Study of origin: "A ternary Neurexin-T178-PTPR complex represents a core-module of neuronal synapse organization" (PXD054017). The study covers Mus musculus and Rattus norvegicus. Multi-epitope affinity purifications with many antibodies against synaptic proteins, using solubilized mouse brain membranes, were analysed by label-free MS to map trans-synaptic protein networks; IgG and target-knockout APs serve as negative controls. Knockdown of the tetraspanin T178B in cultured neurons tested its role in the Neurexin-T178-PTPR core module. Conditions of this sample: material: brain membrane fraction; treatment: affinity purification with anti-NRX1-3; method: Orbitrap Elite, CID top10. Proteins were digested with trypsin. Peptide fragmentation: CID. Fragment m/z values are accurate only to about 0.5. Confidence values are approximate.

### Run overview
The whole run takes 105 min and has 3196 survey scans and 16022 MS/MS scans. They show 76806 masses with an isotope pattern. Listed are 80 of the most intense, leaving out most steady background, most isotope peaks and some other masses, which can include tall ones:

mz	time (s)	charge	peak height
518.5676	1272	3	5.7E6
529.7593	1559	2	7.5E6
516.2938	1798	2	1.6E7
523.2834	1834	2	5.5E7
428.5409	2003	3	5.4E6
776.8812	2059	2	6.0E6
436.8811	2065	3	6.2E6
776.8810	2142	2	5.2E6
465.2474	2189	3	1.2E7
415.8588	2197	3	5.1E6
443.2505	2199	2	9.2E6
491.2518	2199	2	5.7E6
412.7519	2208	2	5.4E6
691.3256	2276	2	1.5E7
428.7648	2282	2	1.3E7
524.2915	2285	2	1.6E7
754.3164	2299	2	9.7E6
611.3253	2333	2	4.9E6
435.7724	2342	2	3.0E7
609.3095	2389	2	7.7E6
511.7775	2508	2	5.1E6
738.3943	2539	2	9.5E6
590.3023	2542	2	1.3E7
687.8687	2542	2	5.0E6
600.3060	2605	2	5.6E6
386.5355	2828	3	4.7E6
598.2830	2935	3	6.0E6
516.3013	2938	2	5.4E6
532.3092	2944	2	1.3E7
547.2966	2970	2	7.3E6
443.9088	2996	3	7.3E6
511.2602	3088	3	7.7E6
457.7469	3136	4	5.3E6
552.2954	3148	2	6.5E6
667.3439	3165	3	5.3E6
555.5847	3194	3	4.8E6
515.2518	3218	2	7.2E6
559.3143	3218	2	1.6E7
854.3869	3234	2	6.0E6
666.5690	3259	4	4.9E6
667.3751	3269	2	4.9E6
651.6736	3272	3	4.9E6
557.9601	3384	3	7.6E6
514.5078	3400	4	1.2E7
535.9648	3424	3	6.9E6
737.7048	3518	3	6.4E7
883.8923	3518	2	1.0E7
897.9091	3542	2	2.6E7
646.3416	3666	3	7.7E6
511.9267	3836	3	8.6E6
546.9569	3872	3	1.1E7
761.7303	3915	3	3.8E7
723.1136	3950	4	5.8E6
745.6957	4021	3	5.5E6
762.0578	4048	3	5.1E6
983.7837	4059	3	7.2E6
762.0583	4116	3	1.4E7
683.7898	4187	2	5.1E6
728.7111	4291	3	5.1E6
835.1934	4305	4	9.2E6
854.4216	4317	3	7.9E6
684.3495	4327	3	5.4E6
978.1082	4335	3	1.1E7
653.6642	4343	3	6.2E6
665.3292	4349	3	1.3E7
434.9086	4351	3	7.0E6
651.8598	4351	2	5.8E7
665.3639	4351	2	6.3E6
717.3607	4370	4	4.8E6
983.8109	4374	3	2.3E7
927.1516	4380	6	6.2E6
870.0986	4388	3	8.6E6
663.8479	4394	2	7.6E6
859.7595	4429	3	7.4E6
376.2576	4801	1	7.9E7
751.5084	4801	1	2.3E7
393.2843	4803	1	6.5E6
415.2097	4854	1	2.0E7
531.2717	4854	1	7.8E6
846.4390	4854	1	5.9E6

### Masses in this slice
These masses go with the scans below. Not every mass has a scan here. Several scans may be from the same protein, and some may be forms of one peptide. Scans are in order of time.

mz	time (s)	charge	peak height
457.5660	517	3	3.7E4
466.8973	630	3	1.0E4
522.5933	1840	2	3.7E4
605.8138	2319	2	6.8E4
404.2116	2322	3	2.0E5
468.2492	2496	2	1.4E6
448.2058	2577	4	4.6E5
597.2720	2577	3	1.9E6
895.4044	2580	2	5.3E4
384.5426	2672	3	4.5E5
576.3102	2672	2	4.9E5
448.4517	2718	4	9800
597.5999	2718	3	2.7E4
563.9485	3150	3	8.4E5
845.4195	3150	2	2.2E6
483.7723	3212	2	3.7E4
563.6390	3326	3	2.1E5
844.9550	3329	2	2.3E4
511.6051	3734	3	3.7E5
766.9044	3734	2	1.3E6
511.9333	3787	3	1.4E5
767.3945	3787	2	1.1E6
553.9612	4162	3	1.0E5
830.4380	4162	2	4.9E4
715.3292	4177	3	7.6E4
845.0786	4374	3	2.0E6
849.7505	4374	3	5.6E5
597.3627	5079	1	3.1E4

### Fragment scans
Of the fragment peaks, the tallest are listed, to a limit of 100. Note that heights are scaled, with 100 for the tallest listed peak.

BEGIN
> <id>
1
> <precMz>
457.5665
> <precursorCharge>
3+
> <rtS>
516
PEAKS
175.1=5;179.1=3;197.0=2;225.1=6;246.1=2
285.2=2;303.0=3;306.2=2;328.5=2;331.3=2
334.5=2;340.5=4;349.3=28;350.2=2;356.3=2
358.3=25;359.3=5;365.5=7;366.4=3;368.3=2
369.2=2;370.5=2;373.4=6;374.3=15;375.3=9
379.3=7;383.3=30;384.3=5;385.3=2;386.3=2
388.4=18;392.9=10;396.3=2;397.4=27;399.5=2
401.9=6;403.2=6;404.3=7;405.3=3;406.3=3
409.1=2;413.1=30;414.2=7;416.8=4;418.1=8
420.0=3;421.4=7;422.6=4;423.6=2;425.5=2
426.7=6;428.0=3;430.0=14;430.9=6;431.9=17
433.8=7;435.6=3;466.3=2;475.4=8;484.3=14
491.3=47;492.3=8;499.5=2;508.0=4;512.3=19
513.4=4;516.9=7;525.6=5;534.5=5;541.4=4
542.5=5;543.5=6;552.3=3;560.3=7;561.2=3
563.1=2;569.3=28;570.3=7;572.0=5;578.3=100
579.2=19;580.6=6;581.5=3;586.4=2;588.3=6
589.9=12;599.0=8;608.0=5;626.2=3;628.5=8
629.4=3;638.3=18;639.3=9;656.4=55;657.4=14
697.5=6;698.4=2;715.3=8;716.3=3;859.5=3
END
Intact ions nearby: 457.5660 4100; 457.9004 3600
Leading candidate: RAGAGVGSHSSTQR
Confidence: 0.99
From: Neurexin-2 (Nrxn2, E9Q7X7)
Labelled peaks: 578.3 -> y5 | 656.4 -> b8 | 491.3 -> y4 | 569.3 -> b7 | 397.4 -> b9^2 | 358.3 -> y6^2 | 579.2 -> y5 13C | 512.3 -> b6 | 388.4 -> b9-H2O^2 | 431.9 -> b10-H2O^2 | 484.3 -> b11^2 or a6 | 430.0 -> y8^2 | 657.4 -> b8 13C | 589.9 -> b13-H2O^2 | 392.9 -> y7-H2O^2 | 715.3 -> y6 | 599.0 -> b13^2 or y13-H2O^2 | 492.3 -> y4 13C | 404.3 -> y3 | 560.3 -> y5-H2O | 570.3 -> b7 13C | 175.1 -> y1 | 513.4 -> b6 13C | 716.3 -> y6 13C | 356.3 -> b4

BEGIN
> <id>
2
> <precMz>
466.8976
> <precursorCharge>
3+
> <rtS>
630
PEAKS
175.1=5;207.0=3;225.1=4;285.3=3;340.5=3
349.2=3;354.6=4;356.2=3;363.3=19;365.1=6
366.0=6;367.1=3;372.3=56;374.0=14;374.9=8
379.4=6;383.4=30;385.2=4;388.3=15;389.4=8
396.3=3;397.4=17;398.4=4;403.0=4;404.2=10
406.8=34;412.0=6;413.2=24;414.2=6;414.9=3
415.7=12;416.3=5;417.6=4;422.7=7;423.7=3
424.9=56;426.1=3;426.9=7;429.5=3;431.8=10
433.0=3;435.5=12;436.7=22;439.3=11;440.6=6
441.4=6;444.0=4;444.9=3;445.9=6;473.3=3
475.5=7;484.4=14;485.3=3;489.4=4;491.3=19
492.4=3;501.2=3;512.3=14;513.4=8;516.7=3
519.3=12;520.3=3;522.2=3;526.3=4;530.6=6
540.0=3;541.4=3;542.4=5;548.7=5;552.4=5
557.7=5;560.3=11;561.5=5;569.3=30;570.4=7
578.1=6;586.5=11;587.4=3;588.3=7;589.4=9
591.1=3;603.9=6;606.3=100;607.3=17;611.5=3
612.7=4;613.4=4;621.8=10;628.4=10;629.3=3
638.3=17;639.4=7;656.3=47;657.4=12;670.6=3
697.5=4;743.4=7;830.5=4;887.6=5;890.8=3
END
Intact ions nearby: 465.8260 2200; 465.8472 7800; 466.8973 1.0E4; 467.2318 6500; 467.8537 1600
Leading candidate: RAGAGVGSHSST[+27.9949]QR
Confidence: 0.45
Close rivals: RAGAGVGSHSS[+27.9949]TQR - 0.30; RAGAGVGSHS[+27.9949]STQR - 0.10
Positional isomers that this scan does not fully resolve.
From: Neurexin-2 (Nrxn2, E9Q7X7)
Labelled peaks for the first candidate: 606.3 -> y5 | 372.3 -> y6^2 or y11^3 | 656.3 -> b8 | 406.8 -> y7-H2O^2 | 569.3 -> b7 | 413.2 -> b5 | 638.3 -> b8-H2O | 607.3 -> y5 13C | 397.4 -> b9^2 | 388.3 -> b9-H2O^2 | 512.3 -> b6 | 484.4 -> b11^2 | 519.3 -> y4 | 415.7 -> y7^2 | 657.4 -> b8 13C | 586.5 -> y12^2 | 621.8 -> y13^2 | 431.8 -> b10-H2O^2 | 639.4 -> b8-H2O 13C | 570.4 -> b7 13C | 743.4 -> y6 | 175.1 -> y1 | 520.3 -> y4 13C | 501.2 -> y4-H2O | 356.2 -> b4

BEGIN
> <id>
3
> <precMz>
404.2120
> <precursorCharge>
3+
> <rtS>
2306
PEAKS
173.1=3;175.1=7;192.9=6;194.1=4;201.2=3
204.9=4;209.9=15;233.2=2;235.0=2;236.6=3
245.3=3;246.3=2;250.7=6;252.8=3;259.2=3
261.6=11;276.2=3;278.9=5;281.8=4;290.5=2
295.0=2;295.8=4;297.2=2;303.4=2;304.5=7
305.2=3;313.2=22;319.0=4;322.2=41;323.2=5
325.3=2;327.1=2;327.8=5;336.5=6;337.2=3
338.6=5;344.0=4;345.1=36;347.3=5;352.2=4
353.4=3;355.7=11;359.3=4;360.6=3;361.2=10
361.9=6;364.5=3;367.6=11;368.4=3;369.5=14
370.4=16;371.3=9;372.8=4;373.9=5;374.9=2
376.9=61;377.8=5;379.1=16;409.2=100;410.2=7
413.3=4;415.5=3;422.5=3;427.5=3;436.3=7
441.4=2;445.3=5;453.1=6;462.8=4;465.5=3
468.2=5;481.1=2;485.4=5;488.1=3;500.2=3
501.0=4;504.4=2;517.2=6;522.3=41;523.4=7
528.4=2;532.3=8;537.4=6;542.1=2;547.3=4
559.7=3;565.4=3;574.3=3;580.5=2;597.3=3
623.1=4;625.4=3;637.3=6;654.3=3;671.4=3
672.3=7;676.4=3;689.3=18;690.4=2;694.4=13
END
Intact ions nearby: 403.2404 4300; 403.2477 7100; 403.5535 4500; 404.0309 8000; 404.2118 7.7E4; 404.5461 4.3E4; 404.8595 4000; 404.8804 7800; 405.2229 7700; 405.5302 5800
Leading candidate: M[+15.9949]KLQGDLSFR
Confidence: 0.99
From: Neurexin-2 (Nrxn2, E9Q7X7)
Labelled peaks: 409.2 -> y3 | 322.2 -> y2 | 522.3 -> y4 | 345.1 -> b6^2 | 689.3 -> b6 | 694.4 -> y6 | 261.6 -> y4^2 | 361.2 -> a3 | 532.3 -> y9^2 | 523.4 -> y4 13C | 175.1 -> y1 | 410.2 -> y3 13C | 637.3 -> y5 | 574.3 -> b5 | 276.2 -> b2 | 690.4 -> b6 13C

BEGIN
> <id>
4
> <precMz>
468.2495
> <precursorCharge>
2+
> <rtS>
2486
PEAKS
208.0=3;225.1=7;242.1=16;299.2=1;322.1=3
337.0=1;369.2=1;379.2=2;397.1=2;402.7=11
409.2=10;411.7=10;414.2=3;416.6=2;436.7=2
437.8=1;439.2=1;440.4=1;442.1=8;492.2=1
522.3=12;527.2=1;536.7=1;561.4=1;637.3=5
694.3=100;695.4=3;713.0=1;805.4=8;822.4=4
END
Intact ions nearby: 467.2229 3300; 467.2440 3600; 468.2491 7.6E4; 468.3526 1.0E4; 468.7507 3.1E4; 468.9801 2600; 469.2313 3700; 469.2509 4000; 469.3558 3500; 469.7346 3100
Relative to scan 3, the neutral mass is about 275.13 Da lighter. Recurring here: that scan's y2, y3, y4, y5 and y6. Moved by the same mass: that scan's b6 to 414.2 (b4 here).
Leading candidate: LQGDLSFR
Confidence: 0.99
From: Neurexin-2 (Nrxn2, E9Q7X7)
Labelled peaks: 694.3 -> y6 | 242.1 -> b2 | 522.3 -> y4 | 402.7 -> y7-H2O^2 | 409.2 -> y3 | 411.7 -> y7^2 | 805.4 -> y7-NH3 | 225.1 -> b2-NH3 | 637.3 -> y5 | 822.4 -> y7 | 414.2 -> b4 | 322.1 -> y2 | 695.4 -> y6 13C | 527.2 -> b5

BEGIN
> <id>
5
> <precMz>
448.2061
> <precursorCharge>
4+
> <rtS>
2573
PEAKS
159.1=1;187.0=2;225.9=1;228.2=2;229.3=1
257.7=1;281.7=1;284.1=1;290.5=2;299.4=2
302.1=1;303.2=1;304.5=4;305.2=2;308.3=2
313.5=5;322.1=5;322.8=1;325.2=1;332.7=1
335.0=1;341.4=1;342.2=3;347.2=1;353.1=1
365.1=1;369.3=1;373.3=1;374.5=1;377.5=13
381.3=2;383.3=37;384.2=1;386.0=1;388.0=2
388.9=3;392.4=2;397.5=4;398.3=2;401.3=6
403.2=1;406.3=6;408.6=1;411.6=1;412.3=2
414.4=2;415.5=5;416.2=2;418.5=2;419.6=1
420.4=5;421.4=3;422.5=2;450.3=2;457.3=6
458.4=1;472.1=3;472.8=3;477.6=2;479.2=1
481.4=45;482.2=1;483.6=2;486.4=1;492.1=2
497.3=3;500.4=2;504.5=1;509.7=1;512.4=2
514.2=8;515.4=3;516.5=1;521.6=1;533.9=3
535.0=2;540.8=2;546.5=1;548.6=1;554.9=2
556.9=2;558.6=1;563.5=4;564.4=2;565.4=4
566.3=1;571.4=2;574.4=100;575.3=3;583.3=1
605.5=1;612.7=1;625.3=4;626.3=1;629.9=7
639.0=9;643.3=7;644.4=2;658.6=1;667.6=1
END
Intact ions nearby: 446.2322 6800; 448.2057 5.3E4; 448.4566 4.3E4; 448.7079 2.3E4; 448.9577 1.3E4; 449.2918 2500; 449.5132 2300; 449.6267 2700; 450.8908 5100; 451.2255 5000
Leading candidate: KVNDGEWC[+57.0215]HVDFQR
Confidence: 0.99
From: Neurexin-2 (Nrxn2, E9Q7X7)
Labelled peaks: 574.4 -> y8^2 | 481.4 -> y7^2 | 383.3 -> y8^3 | 377.5 -> y8-H2O^3 or y8-NH3^3 | 639.0 -> y9^2 | 514.2 -> b5 | 643.3 -> b6 | 457.3 -> b4 | 625.3 -> b6-H2O | 342.2 -> b3 | 497.3 -> b5-NH3 | 644.4 -> b6 13C | 458.4 -> b4 13C | 626.3 -> b6-H2O 13C

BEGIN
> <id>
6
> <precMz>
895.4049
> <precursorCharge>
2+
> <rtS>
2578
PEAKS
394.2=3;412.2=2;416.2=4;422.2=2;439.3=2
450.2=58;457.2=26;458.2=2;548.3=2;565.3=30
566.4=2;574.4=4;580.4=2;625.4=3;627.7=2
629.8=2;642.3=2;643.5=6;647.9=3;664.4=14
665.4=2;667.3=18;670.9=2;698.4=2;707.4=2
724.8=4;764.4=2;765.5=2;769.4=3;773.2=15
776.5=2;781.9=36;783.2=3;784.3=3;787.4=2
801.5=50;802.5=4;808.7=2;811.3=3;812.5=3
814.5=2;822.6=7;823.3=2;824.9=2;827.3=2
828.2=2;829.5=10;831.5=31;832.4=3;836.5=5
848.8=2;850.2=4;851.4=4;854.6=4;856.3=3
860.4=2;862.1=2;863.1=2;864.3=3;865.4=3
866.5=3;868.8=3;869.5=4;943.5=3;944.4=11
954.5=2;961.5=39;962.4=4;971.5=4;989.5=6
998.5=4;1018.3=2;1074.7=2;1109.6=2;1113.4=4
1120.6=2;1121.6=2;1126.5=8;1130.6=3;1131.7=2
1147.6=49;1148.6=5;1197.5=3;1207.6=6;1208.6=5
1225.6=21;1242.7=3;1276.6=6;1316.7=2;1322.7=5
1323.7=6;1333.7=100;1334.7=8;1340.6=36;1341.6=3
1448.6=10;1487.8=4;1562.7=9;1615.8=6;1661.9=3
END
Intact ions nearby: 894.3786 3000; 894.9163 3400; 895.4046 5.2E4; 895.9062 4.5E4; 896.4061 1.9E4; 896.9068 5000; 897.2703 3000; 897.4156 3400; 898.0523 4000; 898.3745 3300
Leading candidate: KVNDGEWC[+57.0215]HVDFQR
Confidence: 0.99
From: Neurexin-2 (Nrxn2, E9Q7X7)
Labelled peaks: 1333.7 -> y10 | 450.2 -> y3 | 801.5 -> y6 | 1147.6 -> y8 | 961.5 -> y7 | 1340.6 -> b11 | 781.9 -> y12^2 | 831.5 -> y13^2 | 565.3 -> y4 | 457.2 -> b4 | 1225.6 -> b10 | 667.3 -> y10^2 | 664.4 -> y5 | 944.4 -> y7-NH3 | 829.5 -> b7 | 1448.6 -> y11 | 1562.7 -> y12 | 1334.7 -> y10 13C | 1126.5 -> b9 | 1207.6 -> b10-H2O | 1615.8 -> b13 | 989.5 -> b8 | 1276.6 -> y9 | 643.5 -> b6 | 1323.7 -> b11-NH3 | 1322.7 -> b11-H2O | 1148.6 -> y8 13C | 802.5 -> y6 13C | 962.4 -> y7 13C | 1487.8 -> b12 | 971.5 -> b8-H2O | 1341.6 -> b11 13C | 625.4 -> b6-H2O | 1130.6 -> y8-NH3 | 943.5 -> y7-H2O | 811.3 -> b7-H2O | 458.2 -> b4 13C | 566.4 -> y4 13C | 665.4 -> y5 13C | 439.3 -> b4-H2O | 548.3 -> y4-NH3 | 1131.7 -> y8-NH3 13C

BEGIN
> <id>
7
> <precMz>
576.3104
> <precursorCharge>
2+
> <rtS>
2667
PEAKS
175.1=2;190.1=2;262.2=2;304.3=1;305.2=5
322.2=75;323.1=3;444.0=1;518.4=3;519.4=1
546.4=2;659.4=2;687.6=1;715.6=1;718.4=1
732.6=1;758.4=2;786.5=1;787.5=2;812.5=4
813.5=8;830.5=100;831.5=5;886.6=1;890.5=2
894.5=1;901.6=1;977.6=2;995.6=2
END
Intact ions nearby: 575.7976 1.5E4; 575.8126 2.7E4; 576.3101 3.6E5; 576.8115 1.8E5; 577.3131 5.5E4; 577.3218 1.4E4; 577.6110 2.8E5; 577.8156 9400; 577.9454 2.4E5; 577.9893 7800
Leading candidate: RTGSISLDFR
Confidence: 0.99
From: Neurexin-2 (Nrxn2, E9Q7X7)
Labelled peaks: 830.5 -> b8 | 322.2 -> y2 | 813.5 -> b8-NH3 | 305.2 -> y2-NH3 | 831.5 -> b8 13C | 812.5 -> b8-H2O | 175.1 -> y1 | 304.3 -> y2-H2O

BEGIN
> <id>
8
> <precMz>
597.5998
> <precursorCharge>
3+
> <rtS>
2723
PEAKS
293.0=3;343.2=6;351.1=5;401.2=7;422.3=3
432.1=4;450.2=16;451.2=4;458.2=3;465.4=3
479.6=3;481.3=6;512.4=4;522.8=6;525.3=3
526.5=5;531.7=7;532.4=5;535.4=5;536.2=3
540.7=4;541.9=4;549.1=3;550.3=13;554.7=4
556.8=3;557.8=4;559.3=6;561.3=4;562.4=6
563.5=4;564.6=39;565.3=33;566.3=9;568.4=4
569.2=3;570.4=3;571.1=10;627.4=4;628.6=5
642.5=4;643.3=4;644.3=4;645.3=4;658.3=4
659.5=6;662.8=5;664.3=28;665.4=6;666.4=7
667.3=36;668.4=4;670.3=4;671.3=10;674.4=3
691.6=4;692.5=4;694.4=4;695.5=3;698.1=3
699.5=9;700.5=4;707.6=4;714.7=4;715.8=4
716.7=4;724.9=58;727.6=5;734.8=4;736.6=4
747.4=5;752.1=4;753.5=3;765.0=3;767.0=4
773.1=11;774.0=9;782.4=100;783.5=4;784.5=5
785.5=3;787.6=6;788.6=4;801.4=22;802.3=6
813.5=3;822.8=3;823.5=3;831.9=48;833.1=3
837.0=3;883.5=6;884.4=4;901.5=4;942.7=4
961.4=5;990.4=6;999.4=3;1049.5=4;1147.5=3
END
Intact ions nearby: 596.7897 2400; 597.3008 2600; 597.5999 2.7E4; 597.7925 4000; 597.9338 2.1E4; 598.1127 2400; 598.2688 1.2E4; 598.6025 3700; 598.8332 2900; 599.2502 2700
Relative to scan 6, the neutral mass is about 0.98 Da heavier. The peaks in common include scan 6's y4, y5, y6, y7, y8, y10^2, y12^2 and y13^2.
Leading candidate: KVN[+0.9840]DGEWC[+57.0215]HVDFQR
Confidence: 0.99
From: Neurexin-2 (Nrxn2, E9Q7X7)
Labelled peaks: 782.4 -> y12^2 | 724.9 -> y11^2 | 831.9 -> y13^2 | 564.6 -> b9^2 | 667.3 -> y10^2 | 565.3 -> y4 | 664.3 -> y5 | 801.4 -> y6 | 450.2 -> y3 | 671.3 -> b11^2 | 566.3 -> y4 13C | 343.2 -> b3 | 990.4 -> b8 | 665.4 -> y5 13C | 802.3 -> y6 13C | 961.4 -> y7 | 644.3 -> b6 | 451.2 -> y3 13C | 458.2 -> b4 | 1147.5 -> y8

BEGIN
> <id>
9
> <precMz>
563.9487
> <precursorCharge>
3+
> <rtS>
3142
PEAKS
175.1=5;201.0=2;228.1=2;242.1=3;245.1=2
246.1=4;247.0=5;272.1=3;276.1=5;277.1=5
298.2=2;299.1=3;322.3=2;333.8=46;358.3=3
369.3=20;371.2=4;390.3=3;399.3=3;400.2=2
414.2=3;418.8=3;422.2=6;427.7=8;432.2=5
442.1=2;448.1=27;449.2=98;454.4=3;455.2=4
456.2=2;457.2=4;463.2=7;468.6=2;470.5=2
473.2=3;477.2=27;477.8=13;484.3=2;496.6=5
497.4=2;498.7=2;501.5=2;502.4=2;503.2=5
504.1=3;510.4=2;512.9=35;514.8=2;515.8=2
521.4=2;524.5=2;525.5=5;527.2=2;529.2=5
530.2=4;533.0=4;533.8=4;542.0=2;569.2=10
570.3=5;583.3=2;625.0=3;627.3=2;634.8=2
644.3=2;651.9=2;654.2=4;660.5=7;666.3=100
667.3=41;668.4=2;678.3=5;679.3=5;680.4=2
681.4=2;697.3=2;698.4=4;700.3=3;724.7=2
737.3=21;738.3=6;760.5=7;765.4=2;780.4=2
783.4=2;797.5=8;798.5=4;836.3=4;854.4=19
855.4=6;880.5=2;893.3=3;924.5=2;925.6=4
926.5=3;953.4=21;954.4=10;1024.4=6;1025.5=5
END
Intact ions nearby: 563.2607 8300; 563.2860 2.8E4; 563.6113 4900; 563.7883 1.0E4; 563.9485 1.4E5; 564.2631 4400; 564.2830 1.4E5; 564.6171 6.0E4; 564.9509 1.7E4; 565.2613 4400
Leading candidate: GLAEAQGAVGVAPFC[+57.0215]SR
Confidence: 0.99
From: Neurexin-2 (Nrxn2, E9Q7X7)
Labelled peaks: 666.3 -> y5 | 333.8 -> y5^2 | 667.3 -> y5 13C | 512.9 -> b12^2 | 477.2 -> b11^2 | 737.3 -> y6 | 953.4 -> b11 | 369.3 -> y6^2 | 854.4 -> b10 | 569.2 -> y4 | 954.4 -> b11 13C | 427.7 -> b10^2 | 797.5 -> b9 | 738.3 -> y6 13C | 855.4 -> b10 13C | 1024.4 -> b12 | 422.2 -> y3 | 1025.5 -> b12 13C | 175.1 -> y1 | 836.3 -> y7 | 798.5 -> b9 13C | 371.2 -> b4 | 242.1 -> b3 | 893.3 -> y8 | 442.1 -> b5

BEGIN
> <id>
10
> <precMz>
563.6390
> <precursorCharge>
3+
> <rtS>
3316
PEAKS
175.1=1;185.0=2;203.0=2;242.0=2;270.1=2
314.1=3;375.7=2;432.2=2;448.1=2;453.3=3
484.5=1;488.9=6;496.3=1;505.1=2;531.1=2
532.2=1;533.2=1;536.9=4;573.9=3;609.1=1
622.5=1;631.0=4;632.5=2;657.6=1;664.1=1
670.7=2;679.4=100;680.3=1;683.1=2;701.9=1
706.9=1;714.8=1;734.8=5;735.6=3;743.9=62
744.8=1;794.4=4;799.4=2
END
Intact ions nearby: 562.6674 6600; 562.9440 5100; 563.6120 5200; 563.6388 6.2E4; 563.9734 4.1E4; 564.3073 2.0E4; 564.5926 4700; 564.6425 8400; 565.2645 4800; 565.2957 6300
Leading candidate: TTEPNGLLLFSQGRR
Confidence: 0.99
From: Neurexin-2 (Nrxn2, E9Q7X7)
Labelled peaks: 679.4 -> y12^2 | 743.9 -> y13^2 | 488.9 -> y8^2 | 631.0 -> y11^2 | 794.4 -> y14^2 | 573.9 -> y10^2 | 453.3 -> y12^3 | 185.0 -> b2-H2O

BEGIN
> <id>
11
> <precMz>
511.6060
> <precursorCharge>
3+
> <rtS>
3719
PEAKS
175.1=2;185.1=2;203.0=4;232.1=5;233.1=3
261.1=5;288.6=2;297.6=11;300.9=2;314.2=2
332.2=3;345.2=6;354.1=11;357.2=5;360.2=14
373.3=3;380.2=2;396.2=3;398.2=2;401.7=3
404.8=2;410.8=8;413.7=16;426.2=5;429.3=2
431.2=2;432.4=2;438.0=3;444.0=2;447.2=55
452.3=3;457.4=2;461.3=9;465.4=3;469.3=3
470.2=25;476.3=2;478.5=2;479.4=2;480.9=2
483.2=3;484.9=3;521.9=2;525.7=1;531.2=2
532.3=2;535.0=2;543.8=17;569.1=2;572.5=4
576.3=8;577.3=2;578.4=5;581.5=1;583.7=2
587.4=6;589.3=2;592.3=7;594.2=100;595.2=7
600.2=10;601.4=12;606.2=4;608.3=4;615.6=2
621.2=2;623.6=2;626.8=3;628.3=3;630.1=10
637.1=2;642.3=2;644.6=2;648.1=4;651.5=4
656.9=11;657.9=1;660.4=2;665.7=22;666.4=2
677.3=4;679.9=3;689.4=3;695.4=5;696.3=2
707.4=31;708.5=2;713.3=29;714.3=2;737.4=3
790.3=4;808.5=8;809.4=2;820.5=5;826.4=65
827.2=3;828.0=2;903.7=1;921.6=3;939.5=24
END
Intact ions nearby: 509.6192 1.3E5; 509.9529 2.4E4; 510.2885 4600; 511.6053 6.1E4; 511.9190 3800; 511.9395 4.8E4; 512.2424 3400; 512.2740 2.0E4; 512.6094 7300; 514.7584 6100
Against scan 10, this peptide measures about 156.10 Da lighter. Shifted by that mass, divided by the ion's charge: scan 10's y8^2 to 410.8 (y7^2 here), y12^2 to 601.4 (y11^2 here), y13^2 to 665.7 (y12^2 here).
Leading candidate: TTEPNGLLLFSQGR
Confidence: 0.99
From: Neurexin-2 (Nrxn2, E9Q7X7)
Labelled peaks: 594.2 -> y5 | 826.4 -> b8 | 447.2 -> y4 | 707.4 -> y6 | 713.3 -> b7 | 470.2 -> b9^2 | 939.5 -> b9 | 665.7 -> y12^2 | 543.8 -> b10^2 or y10-H2O^2 | 413.7 -> b8^2 | 360.2 -> y3 | 601.4 -> y11^2 | 297.6 -> y5^2 | 354.1 -> y6^2 | 656.9 -> y12-H2O^2 | 600.2 -> b6 | 461.3 -> b9-H2O^2 | 576.3 -> y5-H2O | 410.8 -> y7^2 | 595.2 -> y5 13C | 820.5 -> y7 | 232.1 -> y2 | 203.0 -> b2 | 827.2 -> b8 13C | 332.2 -> b3 | 708.5 -> y6 13C | 714.3 -> b7 13C

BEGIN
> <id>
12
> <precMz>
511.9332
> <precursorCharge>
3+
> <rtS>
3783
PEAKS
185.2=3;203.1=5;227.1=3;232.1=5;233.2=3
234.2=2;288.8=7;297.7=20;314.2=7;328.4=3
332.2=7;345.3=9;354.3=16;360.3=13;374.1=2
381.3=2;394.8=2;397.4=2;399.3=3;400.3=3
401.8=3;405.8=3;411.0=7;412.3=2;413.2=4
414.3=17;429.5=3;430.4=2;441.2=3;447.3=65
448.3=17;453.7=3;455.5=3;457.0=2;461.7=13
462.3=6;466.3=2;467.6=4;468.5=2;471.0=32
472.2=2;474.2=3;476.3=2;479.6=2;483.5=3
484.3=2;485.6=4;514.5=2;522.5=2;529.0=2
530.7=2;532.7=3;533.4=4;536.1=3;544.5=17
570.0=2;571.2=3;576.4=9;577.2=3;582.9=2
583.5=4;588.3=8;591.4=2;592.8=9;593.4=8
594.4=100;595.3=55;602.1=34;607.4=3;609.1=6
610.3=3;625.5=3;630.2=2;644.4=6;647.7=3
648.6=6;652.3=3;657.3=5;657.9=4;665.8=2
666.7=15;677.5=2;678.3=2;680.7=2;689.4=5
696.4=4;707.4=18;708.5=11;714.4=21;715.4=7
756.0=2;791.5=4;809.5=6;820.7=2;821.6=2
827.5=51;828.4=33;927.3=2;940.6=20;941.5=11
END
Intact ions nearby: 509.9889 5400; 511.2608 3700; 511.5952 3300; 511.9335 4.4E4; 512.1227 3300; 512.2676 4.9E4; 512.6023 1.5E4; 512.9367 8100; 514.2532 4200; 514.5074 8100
Against scan 11, the neutral mass is about 0.98 Da heavier. Shared peaks include that scan's b3, y2, y3, y4, y5, y5^2, y6 and y6^2.
Leading candidate: TTEPN[+0.9840]GLLLFSQGR
Confidence: 0.90
From: Neurexin-2 (Nrxn2, E9Q7X7)
Labelled peaks: 594.4 -> y5 | 447.3 -> y4 | 827.5 -> b8 | 602.1 -> y11^2 | 828.4 -> b8 13C | 471.0 -> b9^2 | 714.4 -> b7 | 297.7 -> y5^2 | 940.6 -> b9 | 707.4 -> y6 | 448.3 -> y4 13C | 544.5 -> b10^2 or y10-H2O^2 | 414.3 -> b8^2 | 354.3 -> y6^2 | 666.7 -> y12^2 | 360.3 -> y3 | 941.5 -> b9 13C | 576.4 -> y5-H2O | 332.2 -> b3 | 715.4 -> b7 13C | 314.2 -> b3-H2O | 232.1 -> y2 | 203.1 -> b2 | 689.4 -> y6-H2O | 185.2 -> b2-H2O | 577.2 -> y5-H2O 13C

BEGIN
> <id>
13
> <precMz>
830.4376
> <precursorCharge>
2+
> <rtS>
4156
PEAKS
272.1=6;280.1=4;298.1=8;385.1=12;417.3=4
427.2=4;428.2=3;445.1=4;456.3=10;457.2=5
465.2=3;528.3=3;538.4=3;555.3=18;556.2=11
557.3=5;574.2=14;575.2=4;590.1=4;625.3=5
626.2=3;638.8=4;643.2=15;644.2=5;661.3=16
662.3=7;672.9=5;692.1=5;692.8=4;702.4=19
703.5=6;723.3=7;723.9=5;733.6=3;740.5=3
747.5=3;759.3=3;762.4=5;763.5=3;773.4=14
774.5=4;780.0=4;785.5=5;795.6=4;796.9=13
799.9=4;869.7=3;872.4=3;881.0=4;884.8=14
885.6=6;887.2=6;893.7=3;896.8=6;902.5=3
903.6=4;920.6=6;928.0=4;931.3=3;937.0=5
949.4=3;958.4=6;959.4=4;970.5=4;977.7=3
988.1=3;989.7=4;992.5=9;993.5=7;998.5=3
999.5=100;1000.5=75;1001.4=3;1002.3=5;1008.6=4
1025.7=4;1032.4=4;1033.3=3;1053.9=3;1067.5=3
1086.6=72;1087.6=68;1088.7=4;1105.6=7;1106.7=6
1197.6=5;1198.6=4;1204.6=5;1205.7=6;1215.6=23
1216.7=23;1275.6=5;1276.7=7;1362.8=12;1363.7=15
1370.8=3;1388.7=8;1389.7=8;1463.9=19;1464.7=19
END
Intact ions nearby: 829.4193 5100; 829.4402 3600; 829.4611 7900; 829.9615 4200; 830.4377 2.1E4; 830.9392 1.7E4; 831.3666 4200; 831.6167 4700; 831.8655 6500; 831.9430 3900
Leading candidate: PVTFESPEAFVALPR
Confidence: 0.99
From: Neurexin-2 (Nrxn2, E9Q7X7)
Labelled peaks: 999.5 -> y9 | 1000.5 -> y9 13C | 1086.6 -> y10 | 1215.6 -> y11 | 1464.7 -> y13 13C | 702.4 -> y6 | 1463.9 -> y13 | 555.3 -> y5 | 661.3 -> b6 | 643.2 -> b6-H2O | 574.2 -> b5 | 773.4 -> y7 | 1362.8 -> y12 | 385.1 -> y3 | 456.3 -> y4 | 1389.7 -> b13 13C | 1388.7 -> b13 | 298.1 -> b3 | 662.3 -> b6 13C | 1105.6 -> b10 | 272.1 -> y2 | 703.5 -> y6 13C | 958.4 -> b9 | 1106.7 -> b10 13C | 1197.6 -> y11-H2O | 1275.6 -> b12 | 644.2 -> b6-H2O 13C | 1204.6 -> b11 | 280.1 -> b3-H2O | 427.2 -> b4-H2O | 575.2 -> b5 13C | 445.1 -> b4 | 774.5 -> y7 13C | 417.3 -> a4 | 959.4 -> b9 13C | 902.5 -> y8 | 1370.8 -> b13-H2O

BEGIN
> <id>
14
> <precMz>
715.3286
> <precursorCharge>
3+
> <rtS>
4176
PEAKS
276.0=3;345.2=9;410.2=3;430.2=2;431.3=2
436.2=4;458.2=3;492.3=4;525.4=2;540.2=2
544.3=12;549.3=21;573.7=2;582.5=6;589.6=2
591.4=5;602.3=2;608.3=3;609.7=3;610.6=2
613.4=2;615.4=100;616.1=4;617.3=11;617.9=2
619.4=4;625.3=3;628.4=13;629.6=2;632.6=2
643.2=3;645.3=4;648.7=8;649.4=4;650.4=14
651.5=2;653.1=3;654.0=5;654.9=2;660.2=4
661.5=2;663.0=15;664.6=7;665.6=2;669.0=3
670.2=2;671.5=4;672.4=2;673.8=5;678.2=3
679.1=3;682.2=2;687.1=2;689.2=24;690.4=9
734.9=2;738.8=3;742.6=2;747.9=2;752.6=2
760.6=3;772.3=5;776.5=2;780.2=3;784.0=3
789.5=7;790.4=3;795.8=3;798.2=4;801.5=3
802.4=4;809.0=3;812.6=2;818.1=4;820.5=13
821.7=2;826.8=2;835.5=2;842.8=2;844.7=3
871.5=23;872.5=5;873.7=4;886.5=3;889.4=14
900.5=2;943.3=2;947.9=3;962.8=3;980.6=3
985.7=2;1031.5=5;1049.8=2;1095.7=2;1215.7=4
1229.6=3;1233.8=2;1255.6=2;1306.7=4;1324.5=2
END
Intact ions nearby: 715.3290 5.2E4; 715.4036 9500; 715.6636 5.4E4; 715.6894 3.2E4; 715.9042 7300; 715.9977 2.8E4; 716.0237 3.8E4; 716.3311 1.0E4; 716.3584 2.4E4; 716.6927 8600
Leading candidate: EGWNRFVC[+57.0215]DC[+57.0215]IGTGFLGR
Confidence: 0.99
From: Neurexin-2 (Nrxn2, E9Q7X7)
Labelled peaks: 615.4 -> a5 | 689.2 -> y7-H2O | 871.5 -> b7-H2O | 549.3 -> y5 | 663.0 -> b10^2 | 650.4 -> y6 | 889.4 -> b7 | 820.5 -> y8 | 628.4 -> y11^2 | 345.2 -> y3 or a3 | 492.3 -> y4 | 643.2 -> b5 | 980.6 -> y9 | 886.5 -> y15^2 | 1324.5 -> b10 | 1255.6 -> y11 | 651.5 -> y6 13C | 821.7 -> y8 13C

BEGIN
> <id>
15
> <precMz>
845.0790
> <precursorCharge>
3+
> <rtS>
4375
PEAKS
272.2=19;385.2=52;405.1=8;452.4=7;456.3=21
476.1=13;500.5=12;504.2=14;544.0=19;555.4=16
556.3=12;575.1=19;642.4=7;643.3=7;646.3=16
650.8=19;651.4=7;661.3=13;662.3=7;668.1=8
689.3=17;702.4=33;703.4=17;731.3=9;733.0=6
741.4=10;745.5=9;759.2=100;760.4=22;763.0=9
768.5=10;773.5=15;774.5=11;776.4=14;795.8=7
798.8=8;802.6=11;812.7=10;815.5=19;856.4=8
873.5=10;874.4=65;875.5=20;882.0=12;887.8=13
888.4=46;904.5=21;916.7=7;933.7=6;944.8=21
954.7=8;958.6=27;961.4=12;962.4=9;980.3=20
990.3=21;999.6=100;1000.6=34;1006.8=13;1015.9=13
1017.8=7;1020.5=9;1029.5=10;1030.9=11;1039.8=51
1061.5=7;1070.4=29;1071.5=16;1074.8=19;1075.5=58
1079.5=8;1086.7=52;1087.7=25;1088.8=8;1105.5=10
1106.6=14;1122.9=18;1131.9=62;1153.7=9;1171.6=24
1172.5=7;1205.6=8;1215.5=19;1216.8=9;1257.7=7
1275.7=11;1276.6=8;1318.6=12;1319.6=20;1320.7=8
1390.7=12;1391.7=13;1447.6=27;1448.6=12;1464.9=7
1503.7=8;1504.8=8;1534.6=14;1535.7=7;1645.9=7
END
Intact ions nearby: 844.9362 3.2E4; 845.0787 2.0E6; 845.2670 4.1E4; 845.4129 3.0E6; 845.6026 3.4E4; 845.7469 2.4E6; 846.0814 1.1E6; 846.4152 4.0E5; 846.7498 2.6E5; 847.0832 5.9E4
Compared with scan 13, this peptide measures about 873.35 Da heavier. The peaks in common include that scan's y3, y4, y5, y6, y7, y9, y10 and y11. Shifted by that mass: that scan's b3 to 1171.6 (b11 here), b4 to 1318.6 (b12 here), b5 to 1447.6 (b13 here), b6 to 1534.6 (b14 here).
Leading candidate: C[+57.0215]EDVAALDPVTFESPEAFVALPR
Confidence: 0.99
From: Neurexin-2 (Nrxn2, E9Q7X7)
Labelled peaks: 759.2 -> b7 | 999.6 -> y9 | 874.4 -> b8 | 1131.9 -> b21^2 | 1075.5 -> b20^2 | 1086.7 -> y10 | 385.2 -> y3 | 1039.8 -> b19^2 | 888.4 -> y16^2 | 1000.6 -> y9 13C | 702.4 -> y6 | 1070.4 -> b10 | 1447.6 -> b13 | 1087.7 -> y10 13C | 1171.6 -> b11 | 760.4 -> b7 13C | 990.3 -> b18^2 | 456.3 -> y4 | 944.8 -> y17^2 | 980.3 -> y18^2 | 875.5 -> b8 13C | 575.1 -> b5 | 544.0 -> y10^2 | 1215.5 -> y11 | 272.2 -> y2 | 1122.9 -> y21^2 or b21-H2O^2 | 703.4 -> y6 13C | 1071.5 -> b10 13C | 646.3 -> b6 | 555.4 -> y5 | 773.5 -> y7 | 504.2 -> b4 | 1534.6 -> b14 | 1015.9 -> y19^2 | 500.5 -> y9^2 | 1448.6 -> b13 13C | 1318.6 -> b12 | 741.4 -> b7-H2O | 731.3 -> a7 | 856.4 -> b8-H2O | 405.1 -> b3 | 916.7 -> b17^2 | 1172.5 -> b11 13C | 1535.7 -> b14 13C

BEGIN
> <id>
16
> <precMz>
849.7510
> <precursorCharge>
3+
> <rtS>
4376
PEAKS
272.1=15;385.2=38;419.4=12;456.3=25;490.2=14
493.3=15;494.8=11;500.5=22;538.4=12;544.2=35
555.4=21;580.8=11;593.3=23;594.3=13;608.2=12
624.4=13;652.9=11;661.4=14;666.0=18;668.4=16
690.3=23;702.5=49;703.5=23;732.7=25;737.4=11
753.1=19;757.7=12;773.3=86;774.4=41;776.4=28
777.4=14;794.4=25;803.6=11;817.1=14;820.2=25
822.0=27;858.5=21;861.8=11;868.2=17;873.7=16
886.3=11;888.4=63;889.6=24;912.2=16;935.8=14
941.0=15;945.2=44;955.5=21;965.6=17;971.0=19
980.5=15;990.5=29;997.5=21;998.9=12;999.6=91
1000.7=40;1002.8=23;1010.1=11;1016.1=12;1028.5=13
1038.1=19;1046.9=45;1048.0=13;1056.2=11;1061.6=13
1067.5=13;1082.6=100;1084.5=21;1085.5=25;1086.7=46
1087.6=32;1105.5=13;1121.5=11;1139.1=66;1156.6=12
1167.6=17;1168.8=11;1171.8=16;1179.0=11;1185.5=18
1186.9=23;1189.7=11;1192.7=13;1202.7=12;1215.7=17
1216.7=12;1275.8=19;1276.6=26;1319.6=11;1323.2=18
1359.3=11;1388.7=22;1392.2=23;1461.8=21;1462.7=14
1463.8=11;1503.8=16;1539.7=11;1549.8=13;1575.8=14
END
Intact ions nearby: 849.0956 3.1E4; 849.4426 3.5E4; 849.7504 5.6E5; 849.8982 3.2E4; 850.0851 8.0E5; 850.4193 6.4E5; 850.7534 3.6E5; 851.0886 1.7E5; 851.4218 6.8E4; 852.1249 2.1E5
Compared with scan 15, the neutral mass is about 14.02 Da heavier. Recurring here: scan 15's y3, y4, y5, y6, y9, y9^2, y10 and y11. Moved by the same mass, divided by the ion's charge: scan 15's b7 to 773.3, b10 to 1084.5, b11 to 1185.5, b19^2 to 1046.9.
Leading candidate: C[+71.0371]EDVAALDPVTFESPEAFVALPR
Confidence: 0.80
From: Neurexin-2 (Nrxn2, E9Q7X7), if the peptide is right
Labelled peaks: 999.6 -> y9 | 773.3 -> b7 | 702.5 -> y6 | 1086.7 -> y10 | 1046.9 -> b19^2 | 774.4 -> b7 13C | 1000.7 -> y9 13C | 385.2 -> y3 | 1087.6 -> y10 13C | 456.3 -> y4 | 703.5 -> y6 13C | 593.3 -> b11^2 | 500.5 -> y9^2 | 555.4 -> y5 | 1084.5 -> b10 | 1185.5 -> b11 | 1215.7 -> y11 | 272.1 -> y2 | 490.2 -> a4 | 1216.7 -> y11 13C

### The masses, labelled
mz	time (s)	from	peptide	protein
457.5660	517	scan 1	RAGAGVGSHSSTQR	Nrxn2
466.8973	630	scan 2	RAGAGVGSHSST[+27.9949]QR (site uncertain)	Nrxn2
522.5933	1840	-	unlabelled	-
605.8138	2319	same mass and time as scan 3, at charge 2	M[+15.9949]KLQGDLSFR	Nrxn2
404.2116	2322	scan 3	M[+15.9949]KLQGDLSFR	Nrxn2
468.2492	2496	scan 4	LQGDLSFR	Nrxn2
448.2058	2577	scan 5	KVNDGEWC[+57.0215]HVDFQR	Nrxn2
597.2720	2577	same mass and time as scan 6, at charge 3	KVNDGEWC[+57.0215]HVDFQR	Nrxn2
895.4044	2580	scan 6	KVNDGEWC[+57.0215]HVDFQR	Nrxn2
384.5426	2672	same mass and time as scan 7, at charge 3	RTGSISLDFR	Nrxn2
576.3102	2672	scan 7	RTGSISLDFR	Nrxn2
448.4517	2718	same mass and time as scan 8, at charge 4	KVN[+0.9840]DGEWC[+57.0215]HVDFQR	Nrxn2
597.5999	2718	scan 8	KVN[+0.9840]DGEWC[+57.0215]HVDFQR	Nrxn2
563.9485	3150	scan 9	GLAEAQGAVGVAPFC[+57.0215]SR	Nrxn2
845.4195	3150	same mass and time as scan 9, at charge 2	GLAEAQGAVGVAPFC[+57.0215]SR	Nrxn2
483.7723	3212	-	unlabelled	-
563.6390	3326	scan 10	TTEPNGLLLFSQGRR	Nrxn2
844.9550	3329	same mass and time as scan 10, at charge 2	TTEPNGLLLFSQGRR	Nrxn2
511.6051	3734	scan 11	TTEPNGLLLFSQGR	Nrxn2
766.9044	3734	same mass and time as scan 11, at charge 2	TTEPNGLLLFSQGR	Nrxn2
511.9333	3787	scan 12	TTEPN[+0.9840]GLLLFSQGR	Nrxn2
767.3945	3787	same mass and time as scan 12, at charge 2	TTEPN[+0.9840]GLLLFSQGR	Nrxn2
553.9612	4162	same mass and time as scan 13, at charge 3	PVTFESPEAFVALPR	Nrxn2
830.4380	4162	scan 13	PVTFESPEAFVALPR	Nrxn2
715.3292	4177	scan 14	EGWNRFVC[+57.0215]DC[+57.0215]IGTGFLGR	Nrxn2
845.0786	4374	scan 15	C[+57.0215]EDVAALDPVTFESPEAFVALPR	Nrxn2
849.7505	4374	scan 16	C[+71.0371]EDVAALDPVTFESPEAFVALPR (uncertain)	Nrxn2, if the peptide is right
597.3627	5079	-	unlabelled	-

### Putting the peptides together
- Scans 1, 2, 3, 4, 5, 6, 7, 8, 9, 10, 11, 12, 13, 14 and 15: 11 peptides of Neurexin-2 (Nrxn2, E9Q7X7). These scans cover residues 476-508, 513-550, 582-595, 672-688 and 707-724 of its 1710 residues. Scan 16 may belong here too.